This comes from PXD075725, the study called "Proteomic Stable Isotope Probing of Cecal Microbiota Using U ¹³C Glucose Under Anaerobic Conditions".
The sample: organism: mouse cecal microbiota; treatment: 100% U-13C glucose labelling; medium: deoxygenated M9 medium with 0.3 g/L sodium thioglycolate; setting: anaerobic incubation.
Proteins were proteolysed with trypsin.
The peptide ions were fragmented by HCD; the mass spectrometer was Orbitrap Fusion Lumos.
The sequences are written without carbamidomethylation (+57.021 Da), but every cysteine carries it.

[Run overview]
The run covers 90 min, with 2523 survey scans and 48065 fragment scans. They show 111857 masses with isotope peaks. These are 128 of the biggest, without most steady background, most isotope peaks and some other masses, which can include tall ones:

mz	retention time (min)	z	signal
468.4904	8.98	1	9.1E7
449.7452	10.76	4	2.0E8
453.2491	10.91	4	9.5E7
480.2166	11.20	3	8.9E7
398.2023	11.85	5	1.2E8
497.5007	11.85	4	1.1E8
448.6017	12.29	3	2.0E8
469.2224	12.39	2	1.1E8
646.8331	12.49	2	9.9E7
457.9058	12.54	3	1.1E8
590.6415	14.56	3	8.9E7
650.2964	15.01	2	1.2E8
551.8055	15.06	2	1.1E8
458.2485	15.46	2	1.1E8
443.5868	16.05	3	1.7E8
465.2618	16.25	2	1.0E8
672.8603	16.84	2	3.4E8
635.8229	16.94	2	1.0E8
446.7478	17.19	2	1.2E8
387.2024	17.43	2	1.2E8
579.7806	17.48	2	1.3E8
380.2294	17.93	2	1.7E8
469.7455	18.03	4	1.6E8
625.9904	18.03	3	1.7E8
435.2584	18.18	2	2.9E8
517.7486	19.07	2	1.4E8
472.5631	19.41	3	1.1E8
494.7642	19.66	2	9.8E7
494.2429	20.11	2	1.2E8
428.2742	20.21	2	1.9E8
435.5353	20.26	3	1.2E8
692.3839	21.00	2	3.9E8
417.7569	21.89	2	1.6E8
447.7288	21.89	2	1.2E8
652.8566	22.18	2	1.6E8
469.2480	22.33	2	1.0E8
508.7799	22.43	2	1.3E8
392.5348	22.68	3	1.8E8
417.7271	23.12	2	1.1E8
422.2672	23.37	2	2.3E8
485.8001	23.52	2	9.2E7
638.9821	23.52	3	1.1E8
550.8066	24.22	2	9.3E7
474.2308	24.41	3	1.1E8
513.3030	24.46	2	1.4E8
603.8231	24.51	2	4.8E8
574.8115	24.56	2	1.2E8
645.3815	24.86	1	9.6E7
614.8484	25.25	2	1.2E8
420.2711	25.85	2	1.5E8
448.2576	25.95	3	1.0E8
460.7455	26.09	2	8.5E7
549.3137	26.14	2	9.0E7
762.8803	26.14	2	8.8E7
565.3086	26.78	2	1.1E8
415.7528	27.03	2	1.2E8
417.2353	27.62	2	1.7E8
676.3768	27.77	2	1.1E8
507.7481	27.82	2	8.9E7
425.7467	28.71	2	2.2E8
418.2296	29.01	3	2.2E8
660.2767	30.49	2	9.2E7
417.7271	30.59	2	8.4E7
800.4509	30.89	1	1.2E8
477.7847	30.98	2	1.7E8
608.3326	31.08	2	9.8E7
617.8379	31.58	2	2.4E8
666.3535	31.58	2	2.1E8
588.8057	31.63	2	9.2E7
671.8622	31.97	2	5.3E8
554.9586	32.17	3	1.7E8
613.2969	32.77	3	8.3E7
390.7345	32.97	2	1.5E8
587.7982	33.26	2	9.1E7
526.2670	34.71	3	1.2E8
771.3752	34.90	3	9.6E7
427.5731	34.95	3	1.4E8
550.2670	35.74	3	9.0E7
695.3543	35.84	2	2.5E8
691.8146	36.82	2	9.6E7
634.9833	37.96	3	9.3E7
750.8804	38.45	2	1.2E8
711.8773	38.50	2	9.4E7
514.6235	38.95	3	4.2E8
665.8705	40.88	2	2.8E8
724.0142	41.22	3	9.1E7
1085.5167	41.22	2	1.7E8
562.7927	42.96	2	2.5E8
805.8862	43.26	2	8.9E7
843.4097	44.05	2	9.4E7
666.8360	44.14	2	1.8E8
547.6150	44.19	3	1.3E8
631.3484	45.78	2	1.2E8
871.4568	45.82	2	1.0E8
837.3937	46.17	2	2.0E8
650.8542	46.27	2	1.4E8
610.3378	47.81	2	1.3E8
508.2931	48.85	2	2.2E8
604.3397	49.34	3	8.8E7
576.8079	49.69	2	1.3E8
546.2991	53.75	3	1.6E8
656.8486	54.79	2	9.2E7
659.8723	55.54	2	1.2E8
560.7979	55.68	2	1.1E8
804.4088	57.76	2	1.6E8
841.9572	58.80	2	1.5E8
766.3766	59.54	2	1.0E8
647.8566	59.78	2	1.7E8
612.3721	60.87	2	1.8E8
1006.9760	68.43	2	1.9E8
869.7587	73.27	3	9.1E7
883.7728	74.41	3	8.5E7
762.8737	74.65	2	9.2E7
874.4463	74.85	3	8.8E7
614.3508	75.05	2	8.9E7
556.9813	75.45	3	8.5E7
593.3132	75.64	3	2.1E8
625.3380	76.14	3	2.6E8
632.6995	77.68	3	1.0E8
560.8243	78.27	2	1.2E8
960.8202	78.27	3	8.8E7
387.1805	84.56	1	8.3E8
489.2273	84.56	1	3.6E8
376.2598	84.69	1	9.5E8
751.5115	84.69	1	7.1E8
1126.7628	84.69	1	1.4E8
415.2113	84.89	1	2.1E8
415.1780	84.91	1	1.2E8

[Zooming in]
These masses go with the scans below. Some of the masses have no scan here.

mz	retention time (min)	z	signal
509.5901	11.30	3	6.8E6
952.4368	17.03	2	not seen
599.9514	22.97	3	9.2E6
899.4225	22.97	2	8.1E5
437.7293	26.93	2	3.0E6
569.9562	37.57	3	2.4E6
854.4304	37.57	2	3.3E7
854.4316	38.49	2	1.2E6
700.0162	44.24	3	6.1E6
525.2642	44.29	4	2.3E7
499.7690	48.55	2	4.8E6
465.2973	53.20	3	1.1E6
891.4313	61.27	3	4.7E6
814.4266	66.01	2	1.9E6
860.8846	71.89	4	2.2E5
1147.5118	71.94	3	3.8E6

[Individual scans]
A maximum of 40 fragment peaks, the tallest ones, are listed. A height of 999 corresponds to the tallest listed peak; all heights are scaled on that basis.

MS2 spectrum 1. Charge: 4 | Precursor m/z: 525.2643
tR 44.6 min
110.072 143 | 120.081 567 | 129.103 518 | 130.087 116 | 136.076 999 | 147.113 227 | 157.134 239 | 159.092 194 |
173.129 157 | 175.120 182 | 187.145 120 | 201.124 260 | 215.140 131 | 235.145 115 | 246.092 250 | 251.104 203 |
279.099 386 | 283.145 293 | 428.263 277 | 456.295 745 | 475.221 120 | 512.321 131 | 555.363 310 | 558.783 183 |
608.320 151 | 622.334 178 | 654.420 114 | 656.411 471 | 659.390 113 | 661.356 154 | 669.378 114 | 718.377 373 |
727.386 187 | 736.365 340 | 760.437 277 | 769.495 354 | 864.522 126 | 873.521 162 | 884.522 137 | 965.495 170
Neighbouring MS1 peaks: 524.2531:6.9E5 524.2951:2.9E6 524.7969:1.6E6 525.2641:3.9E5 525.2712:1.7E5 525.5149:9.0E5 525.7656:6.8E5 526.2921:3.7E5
ID: LASYADVYVNDAFGTAHRK, 0.60; else none of these, 0.40
Interpreted peaks:
ion	m/z
y1	147.11
y6	669.38
y10^2	558.78
y11^2	608.32
y1-18	129.10
y1-17	130.09
a2	157.13
immonium H	110.07
immonium F	120.08
immonium Y	136.08

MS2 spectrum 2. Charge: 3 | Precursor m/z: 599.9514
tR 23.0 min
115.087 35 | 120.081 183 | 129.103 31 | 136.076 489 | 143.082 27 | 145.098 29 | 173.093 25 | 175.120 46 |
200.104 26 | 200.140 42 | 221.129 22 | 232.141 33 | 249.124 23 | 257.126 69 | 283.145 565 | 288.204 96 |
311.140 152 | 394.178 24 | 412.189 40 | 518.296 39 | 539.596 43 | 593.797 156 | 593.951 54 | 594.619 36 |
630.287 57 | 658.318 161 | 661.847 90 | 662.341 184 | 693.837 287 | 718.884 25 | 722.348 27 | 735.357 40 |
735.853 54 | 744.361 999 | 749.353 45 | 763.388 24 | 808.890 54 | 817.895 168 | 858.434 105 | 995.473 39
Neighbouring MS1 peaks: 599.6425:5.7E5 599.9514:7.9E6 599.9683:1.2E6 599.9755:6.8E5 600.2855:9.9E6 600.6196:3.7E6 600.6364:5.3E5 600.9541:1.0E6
ID: YFTAEGRDPNETELR, 0.99
Interpreted peaks:
ion	m/z
y1	175.12
y2	288.20
y4	518.30
y7	858.43
y10^2	593.80
y11^2	658.32
y12^2	693.84
y13^2	744.36
y14^2	817.90
b2	311.14
b3	412.19
y13-18^2	735.36
y13-17^2	735.85
y14-18^2	808.89
b3-18	394.18
a2	283.15
parent-18^3	593.95
internal TA-28	145.10
internal TA	173.09
internal FT-28	221.13
internal FT	249.12
immonium F	120.08
immonium Y	136.08

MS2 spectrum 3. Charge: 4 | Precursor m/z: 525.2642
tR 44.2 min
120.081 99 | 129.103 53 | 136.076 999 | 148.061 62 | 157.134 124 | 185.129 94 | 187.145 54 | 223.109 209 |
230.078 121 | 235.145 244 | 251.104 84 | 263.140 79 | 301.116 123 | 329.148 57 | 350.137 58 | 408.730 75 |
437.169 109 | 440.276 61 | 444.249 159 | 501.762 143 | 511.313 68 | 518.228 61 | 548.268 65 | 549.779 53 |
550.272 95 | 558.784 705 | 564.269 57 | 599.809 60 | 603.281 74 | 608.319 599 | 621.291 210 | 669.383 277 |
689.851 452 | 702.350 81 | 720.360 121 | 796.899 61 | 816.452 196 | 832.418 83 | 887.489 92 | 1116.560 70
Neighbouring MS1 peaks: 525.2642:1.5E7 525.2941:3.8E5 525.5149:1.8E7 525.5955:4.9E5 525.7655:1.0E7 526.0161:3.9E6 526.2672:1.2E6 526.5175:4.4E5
ID: LASYADVYVNDAFGTAHRK, 0.99
Interpreted peaks:
ion	m/z
y3	440.28
y4	511.31
y6	669.38
y7	816.45
y7^2	408.73
y8	887.49
y8^2	444.25
y9^2	501.76
y10	1116.56
y10^2	558.78
y11^2	608.32
y12^2	689.85
y14^2	796.90
y15^2	832.42
b2	185.13
b6	621.29
b7	720.36
y1-18	129.10
y10-18^2	549.78
y10-17^2	550.27
y11-17^2	599.81
b6-18	603.28
b7-18	702.35
a2	157.13
internal SY-28	223.11
internal ND	230.08
internal VY-28	235.15
internal SY	251.10
internal VY	263.14
internal NDA	301.12
internal VND	329.15
internal YAD	350.14
internal SYAD	437.17
immonium F	120.08
immonium Y	136.08

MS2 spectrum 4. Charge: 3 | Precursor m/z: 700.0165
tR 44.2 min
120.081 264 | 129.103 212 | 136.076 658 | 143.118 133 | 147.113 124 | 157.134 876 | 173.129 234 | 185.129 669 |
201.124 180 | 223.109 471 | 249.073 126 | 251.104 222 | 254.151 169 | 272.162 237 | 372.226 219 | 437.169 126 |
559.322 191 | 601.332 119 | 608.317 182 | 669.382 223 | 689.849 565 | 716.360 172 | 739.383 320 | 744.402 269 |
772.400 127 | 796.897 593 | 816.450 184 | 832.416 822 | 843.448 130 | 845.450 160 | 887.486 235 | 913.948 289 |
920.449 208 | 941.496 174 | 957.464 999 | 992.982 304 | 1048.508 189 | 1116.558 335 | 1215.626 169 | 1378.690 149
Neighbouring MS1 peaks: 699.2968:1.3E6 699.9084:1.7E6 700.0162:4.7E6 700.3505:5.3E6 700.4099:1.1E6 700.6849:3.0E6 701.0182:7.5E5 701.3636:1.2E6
Same neutral mass as scan 3, at another charge and at about the same time. Shared peaks include that scan's y6, y7, y8, y10, y11^2, y12^2, y14^2 and y15^2.
ID: LASYADVYVNDAFGTAHRK, 0.99
Interpreted peaks:
ion	m/z
y1	147.11
y6	669.38
y7	816.45
y8	887.49
y10	1116.56
y11	1215.63
y11^2	608.32
y12	1378.69
y12^2	689.85
y13^2	739.38
y14^2	796.90
y15^2	832.42
y16^2	913.95
y17^2	957.46
y18^2	992.98
b2	185.13
b3	272.16
y1-18	129.10
b3-18	254.15
a2	157.13
internal SY-28	223.11
internal SY	251.10
internal SYAD	437.17
immonium F	120.08
immonium Y	136.08

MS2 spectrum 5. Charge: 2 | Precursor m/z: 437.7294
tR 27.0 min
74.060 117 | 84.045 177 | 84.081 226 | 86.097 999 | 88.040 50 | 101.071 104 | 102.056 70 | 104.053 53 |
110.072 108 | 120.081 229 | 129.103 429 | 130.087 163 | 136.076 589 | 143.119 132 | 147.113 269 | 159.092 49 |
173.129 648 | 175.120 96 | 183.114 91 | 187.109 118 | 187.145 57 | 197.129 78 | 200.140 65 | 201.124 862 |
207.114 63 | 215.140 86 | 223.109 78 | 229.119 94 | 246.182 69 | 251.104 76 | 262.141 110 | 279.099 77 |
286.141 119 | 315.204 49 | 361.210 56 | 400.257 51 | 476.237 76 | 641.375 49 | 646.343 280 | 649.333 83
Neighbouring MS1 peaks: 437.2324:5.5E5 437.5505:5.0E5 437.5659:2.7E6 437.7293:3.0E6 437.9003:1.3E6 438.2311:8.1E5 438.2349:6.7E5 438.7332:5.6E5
ID: EVGLDVDK, 0.90
Interpreted peaks:
ion	m/z
y1	147.11
y2	262.14
y3	361.21
y4	476.24
y6	646.34
b2	229.12
b3	286.14
y1-18	129.10
y1-17	130.09
a1	102.06
a2	201.12
immonium E-18	84.05
immonium K-17	84.08
immonium L/I	86.10
immonium D	88.04

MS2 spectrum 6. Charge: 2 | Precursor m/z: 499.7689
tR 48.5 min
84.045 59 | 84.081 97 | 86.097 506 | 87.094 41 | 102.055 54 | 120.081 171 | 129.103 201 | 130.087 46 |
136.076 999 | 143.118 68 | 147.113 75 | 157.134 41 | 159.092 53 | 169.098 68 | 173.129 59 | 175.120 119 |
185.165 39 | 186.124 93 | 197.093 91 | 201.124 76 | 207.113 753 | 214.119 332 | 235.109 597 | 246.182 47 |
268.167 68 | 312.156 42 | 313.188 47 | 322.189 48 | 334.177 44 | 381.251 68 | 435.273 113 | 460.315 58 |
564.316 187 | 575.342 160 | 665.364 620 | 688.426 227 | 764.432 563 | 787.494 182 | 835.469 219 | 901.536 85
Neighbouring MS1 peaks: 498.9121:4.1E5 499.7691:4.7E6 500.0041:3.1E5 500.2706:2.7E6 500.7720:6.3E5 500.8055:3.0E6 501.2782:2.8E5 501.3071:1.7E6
ID: YAVTELFR, 0.99
Interpreted peaks:
ion	m/z
y1	175.12
y2	322.19
y3	435.27
y4	564.32
y5	665.36
y6	764.43
y7	835.47
b2	235.11
b3	334.18
a2	207.11
internal VT-28	173.13
internal VT	201.12
immonium E-18	84.05
immonium L/I	86.10
immonium E	102.06
immonium F	120.08
immonium Y	136.08

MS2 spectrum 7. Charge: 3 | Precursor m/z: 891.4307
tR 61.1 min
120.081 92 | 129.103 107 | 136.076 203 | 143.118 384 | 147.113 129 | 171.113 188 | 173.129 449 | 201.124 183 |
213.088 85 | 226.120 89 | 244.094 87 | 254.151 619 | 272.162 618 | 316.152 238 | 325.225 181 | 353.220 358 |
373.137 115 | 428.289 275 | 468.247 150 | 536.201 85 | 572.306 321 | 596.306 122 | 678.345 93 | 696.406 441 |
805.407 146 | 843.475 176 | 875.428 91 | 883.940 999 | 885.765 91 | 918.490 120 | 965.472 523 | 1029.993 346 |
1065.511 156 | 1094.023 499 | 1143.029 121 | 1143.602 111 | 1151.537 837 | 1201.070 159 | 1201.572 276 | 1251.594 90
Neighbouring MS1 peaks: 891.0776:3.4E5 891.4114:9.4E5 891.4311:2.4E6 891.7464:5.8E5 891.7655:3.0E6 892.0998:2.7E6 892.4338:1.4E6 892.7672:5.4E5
ID: GLTVDGAEYPCYNFNKFPGNPALK, 0.99
Interpreted peaks:
ion	m/z
y1	147.11
y4	428.29
y7	696.41
y8	843.48
y15^2	883.94
y16^2	965.47
y17^2	1029.99
y18^2	1065.51
y19^2	1094.02
y20^2	1151.54
y21^2	1201.07
y22^2	1251.59
b2	171.11
b3	272.16
y1-18	129.10
y15-17^2	875.43
y20-17^2	1143.03
b3-18	254.15
b4-18	353.22
b5-18	468.25
b7-18	596.31
a2	143.12
parent-17^3	885.77
internal TV-28	173.13
internal TV	201.12
internal DGA	244.09
internal TVD	316.15
internal DGAE	373.14
immonium F	120.08
immonium Y	136.08
y21^2 isotope	1201.57

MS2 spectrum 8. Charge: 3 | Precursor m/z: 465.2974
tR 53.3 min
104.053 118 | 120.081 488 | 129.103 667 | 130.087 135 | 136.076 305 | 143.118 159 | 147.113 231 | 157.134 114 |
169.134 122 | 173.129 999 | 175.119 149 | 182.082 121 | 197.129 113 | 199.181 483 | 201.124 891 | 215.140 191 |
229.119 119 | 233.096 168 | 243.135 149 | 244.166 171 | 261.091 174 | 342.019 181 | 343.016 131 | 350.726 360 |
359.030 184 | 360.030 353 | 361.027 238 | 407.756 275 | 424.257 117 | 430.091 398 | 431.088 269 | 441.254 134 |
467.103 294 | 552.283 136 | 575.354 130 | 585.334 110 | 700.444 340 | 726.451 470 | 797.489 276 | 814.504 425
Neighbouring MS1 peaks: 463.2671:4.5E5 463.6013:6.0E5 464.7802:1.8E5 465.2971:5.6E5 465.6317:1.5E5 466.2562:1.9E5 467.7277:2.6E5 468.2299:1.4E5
ID: LIEIKAPEVILR, 0.90
Interpreted peaks:
ion	m/z
y1	175.12
y6	726.45
y7	797.49
y10-18^2	575.35
a2	199.18

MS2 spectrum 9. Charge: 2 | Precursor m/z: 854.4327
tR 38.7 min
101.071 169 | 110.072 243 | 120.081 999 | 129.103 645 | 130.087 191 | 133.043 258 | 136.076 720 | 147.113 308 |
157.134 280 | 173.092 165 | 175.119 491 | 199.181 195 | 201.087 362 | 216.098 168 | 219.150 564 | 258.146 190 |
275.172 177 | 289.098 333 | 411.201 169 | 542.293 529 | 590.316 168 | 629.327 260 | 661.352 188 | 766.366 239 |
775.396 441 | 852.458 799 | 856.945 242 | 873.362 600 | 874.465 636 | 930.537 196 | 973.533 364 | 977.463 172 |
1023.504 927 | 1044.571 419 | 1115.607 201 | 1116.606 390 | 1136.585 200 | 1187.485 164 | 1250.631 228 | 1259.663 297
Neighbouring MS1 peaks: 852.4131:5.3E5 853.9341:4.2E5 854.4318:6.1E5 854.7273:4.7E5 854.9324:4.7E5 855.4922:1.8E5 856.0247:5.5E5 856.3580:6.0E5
ID: EAFTGSAAVVNASDIQK, 0.99
Interpreted peaks:
ion	m/z
y1	147.11
y2	275.17
y5	590.32
y6	661.35
y7	775.40
y8	874.47
y9	973.53
y10	1044.57
y11	1115.61
y13	1259.66
b2	201.09
y1-18	129.10
y1-17	130.09
y2-17	258.15
a2	173.09
internal GSA	216.10
immonium Q	101.07
immonium F	120.08
Probably co-isolated: IGSQANIGSLSHGFYR, charge 2, m/z 853.93; its peaks: y1 175.12, y6 766.37, y9 1023.50, y10 1136.59, y11 1250.63

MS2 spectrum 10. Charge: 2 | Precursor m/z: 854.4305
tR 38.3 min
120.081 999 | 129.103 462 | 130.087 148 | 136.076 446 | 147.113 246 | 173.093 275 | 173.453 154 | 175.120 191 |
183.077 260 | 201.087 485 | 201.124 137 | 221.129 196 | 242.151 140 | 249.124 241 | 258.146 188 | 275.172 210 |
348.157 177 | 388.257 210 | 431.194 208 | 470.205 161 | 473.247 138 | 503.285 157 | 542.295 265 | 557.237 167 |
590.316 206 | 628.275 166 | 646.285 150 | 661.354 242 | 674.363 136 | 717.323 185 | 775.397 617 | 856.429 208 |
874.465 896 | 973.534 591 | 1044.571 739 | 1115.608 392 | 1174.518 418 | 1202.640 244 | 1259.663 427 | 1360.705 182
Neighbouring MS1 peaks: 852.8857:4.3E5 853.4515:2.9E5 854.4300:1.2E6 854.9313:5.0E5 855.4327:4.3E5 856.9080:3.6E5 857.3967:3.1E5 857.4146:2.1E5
The same precursor as scan 9 and at about the same time. The peaks in common include that scan's y5, y6, y7, y8, y9, y10, y11 and y13.
ID: EAFTGSAAVVNASDIQK, 0.99
Interpreted peaks:
ion	m/z
y1	147.11
y2	275.17
y3	388.26
y4	503.29
y5	590.32
y6	661.35
y7	775.40
y8	874.47
y9	973.53
y10	1044.57
y11	1115.61
y12	1202.64
y13	1259.66
y14	1360.71
b2	201.09
b3	348.16
y1-18	129.10
y1-17	130.09
y2-17	258.15
b2-18	183.08
b4-18	431.19
b7-18	646.29
b8-18	717.32
a2	173.09
internal FT-28	221.13
internal IQ	242.15
internal FT	249.12
immonium F	120.08

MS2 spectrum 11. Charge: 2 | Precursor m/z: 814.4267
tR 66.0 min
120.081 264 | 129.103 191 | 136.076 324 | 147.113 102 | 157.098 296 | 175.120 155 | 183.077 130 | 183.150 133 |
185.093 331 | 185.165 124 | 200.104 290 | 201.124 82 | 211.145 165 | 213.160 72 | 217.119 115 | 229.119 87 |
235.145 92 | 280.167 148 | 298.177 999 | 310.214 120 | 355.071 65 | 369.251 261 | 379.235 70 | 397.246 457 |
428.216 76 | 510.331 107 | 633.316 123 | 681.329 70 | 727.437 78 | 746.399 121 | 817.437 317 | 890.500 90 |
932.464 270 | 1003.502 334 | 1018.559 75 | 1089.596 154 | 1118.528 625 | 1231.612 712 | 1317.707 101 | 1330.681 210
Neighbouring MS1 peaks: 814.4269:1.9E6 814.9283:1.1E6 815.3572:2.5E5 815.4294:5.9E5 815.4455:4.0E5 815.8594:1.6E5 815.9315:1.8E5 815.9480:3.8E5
ID: SPLVLDADALNCIAR, 0.99
Interpreted peaks:
ion	m/z
y1	175.12
y5	633.32
y6	746.40
y7	817.44
y8	932.46
y9	1003.50
y10	1118.53
y11	1231.61
y12	1330.68
b2	185.09
b3	298.18
b4	397.25
b5	510.33
b3-18	280.17
b4-18	379.24
a2	157.10
a4	369.25
internal PL-28	183.15
internal LV-28	185.17
internal LD-28	201.12
internal PL	211.15
internal LV	213.16
internal LD	229.12
internal PLV	310.21

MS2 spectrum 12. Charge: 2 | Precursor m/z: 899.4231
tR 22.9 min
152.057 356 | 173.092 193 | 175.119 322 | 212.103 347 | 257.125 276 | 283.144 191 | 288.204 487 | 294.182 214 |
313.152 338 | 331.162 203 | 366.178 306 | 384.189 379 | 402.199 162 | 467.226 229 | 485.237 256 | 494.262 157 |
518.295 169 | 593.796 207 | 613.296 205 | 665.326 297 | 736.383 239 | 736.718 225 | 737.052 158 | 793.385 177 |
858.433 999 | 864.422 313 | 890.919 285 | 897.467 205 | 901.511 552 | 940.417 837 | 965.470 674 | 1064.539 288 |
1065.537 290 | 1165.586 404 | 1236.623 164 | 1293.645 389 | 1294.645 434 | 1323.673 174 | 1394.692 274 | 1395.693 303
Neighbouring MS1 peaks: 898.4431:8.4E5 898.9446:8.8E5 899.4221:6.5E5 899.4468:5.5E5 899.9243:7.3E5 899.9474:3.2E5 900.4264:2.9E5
Same neutral mass as scan 2, in a different charge state and at about the same time. The peaks in common include scan 2's y1, y2, y4, y7 and y10^2.
ID: YFTAEGRDPNETELR, 0.90
Interpreted peaks:
ion	m/z
y1	175.12
y2	288.20
y4	518.30
y7	858.43
y10^2	593.80
b8	940.42
a2	283.14
a3	384.19
parent-17^2	890.92

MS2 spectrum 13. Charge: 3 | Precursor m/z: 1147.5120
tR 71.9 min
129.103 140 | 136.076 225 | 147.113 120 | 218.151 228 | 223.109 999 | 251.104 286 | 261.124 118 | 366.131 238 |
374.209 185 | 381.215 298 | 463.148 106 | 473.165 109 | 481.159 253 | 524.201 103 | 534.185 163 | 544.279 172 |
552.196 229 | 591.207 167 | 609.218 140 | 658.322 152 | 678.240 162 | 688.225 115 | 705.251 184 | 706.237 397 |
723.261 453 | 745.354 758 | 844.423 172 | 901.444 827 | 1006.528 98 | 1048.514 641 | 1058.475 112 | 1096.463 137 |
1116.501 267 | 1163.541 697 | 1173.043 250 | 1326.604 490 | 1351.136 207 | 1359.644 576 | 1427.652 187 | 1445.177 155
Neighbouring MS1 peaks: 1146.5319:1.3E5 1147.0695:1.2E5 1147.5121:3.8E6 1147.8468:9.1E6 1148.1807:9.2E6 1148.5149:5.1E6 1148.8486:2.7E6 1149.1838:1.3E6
ID: SYDDAGNPYIIKDEFGNNTYDFGVSNYYAK, 0.99
Interpreted peaks:
ion	m/z
y1	147.11
y2	218.15
y3	381.22
y4	544.28
y5	658.32
y6	745.35
y7	844.42
y8	901.44
y9	1048.51
y10	1163.54
y11	1326.60
y12	1427.65
y19^2	1116.50
y20^2	1173.04
y23^2	1359.64
y25^2	1445.18
b2	251.10
b3	366.13
b4	481.16
b5	552.20
b6	609.22
b7	723.26
b10	1096.46
y1-18	129.10
y23-17^2	1351.14
b4-18	463.15
b5-18	534.19
b6-18	591.21
b7-18	705.25
b7-17	706.24
a2	223.11
a5	524.20
internal PY	261.12
internal PYI	374.21
immonium Y	136.08

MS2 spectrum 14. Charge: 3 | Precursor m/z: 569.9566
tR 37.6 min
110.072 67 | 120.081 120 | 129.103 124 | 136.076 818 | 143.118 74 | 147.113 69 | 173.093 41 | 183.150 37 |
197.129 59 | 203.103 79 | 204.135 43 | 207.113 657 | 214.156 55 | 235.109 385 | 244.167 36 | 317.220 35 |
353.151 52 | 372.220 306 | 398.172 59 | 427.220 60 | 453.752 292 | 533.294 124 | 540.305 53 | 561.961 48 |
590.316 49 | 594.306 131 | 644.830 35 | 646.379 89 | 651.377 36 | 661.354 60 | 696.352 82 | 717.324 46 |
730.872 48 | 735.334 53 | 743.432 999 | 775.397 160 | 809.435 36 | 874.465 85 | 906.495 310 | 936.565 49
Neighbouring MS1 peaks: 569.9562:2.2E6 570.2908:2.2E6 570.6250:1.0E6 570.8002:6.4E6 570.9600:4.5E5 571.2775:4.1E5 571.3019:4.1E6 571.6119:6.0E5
Same neutral mass as scan 10, at another charge. Recurring here: that scan's y1, y5, y6, y7 and y8.
ID: EAFTGSAAVVNASDIQK, 0.90
Interpreted peaks:
ion	m/z
y1	147.11
y5	590.32
y6	661.35
y7	775.40
y8	874.47
b8	735.33
y1-18	129.10
b8-18	717.32
a2	173.09
immonium F	120.08

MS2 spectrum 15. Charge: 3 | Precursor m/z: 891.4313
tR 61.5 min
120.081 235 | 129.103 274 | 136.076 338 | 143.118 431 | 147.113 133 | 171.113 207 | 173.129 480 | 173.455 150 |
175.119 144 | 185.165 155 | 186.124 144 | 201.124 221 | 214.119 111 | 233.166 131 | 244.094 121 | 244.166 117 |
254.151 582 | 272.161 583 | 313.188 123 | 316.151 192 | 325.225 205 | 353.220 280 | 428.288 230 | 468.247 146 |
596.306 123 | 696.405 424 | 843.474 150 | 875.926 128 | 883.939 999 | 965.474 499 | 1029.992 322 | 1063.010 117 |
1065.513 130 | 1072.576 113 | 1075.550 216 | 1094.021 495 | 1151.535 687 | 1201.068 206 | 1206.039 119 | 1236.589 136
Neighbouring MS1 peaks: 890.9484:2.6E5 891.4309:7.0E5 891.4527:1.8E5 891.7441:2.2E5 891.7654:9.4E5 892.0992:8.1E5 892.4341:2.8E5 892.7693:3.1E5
Same precursor as scan 7 and at about the same time. Recurring here: scan 7's y8, y15^2, y16^2, y17^2, y18^2, y19^2, y20^2 and y21^2.
ID: GLTVDGAEYPCYNFNKFPGNPALK, 0.99
Interpreted peaks:
ion	m/z
y1	147.11
y4	428.29
y7	696.41
y8	843.47
y15^2	883.94
y16^2	965.47
y17^2	1029.99
y18^2	1065.51
y19^2	1094.02
y20^2	1151.54
y21^2	1201.07
b2	171.11
b3	272.16
y1-18	129.10
b3-18	254.15
b4-18	353.22
b5-18	468.25
b7-18	596.31
a2	143.12
a3	244.17
internal TV-28	173.13
internal TV	201.12
internal DGA	244.09
internal TVD	316.15
immonium F	120.08
immonium Y	136.08

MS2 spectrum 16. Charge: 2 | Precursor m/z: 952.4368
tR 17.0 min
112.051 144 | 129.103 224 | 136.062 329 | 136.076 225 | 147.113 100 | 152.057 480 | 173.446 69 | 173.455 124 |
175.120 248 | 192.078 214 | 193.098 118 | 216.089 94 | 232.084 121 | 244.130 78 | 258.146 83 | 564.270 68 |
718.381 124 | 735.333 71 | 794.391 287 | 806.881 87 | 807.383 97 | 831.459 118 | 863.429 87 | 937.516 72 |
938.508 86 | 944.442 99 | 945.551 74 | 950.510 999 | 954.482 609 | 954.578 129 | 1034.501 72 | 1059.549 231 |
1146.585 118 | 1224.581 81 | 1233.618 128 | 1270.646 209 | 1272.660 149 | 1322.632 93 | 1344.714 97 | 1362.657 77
ID: AGYSYESSPVKEEASSGR, 0.90
Interpreted peaks:
ion	m/z
y1	175.12
y7	735.33
y8	863.43
y10	1059.55
y11	1146.59
y12	1233.62
y13	1362.66
y15^2	806.88
immonium Y	136.08
y15^2 isotope	807.38

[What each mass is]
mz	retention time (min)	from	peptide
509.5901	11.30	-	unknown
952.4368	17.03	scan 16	AGYSYESSPVKEEASSGR
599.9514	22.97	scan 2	YFTAEGRDPNETELR
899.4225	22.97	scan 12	YFTAEGRDPNETELR
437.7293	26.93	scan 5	EVGLDVDK
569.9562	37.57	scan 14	EAFTGSAAVVNASDIQK
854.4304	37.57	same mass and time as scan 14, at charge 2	EAFTGSAAVVNASDIQK
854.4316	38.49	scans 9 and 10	EAFTGSAAVVNASDIQK
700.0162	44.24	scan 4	LASYADVYVNDAFGTAHRK
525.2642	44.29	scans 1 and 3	LASYADVYVNDAFGTAHRK
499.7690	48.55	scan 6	YAVTELFR
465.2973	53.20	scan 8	LIEIKAPEVILR
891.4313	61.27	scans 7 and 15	GLTVDGAEYPCYNFNKFPGNPALK
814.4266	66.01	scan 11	SPLVLDADALNCIAR
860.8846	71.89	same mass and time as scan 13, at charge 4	SYDDAGNPYIIKDEFGNNTYDFGVSNYYAK
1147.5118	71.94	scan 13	SYDDAGNPYIIKDEFGNNTYDFGVSNYYAK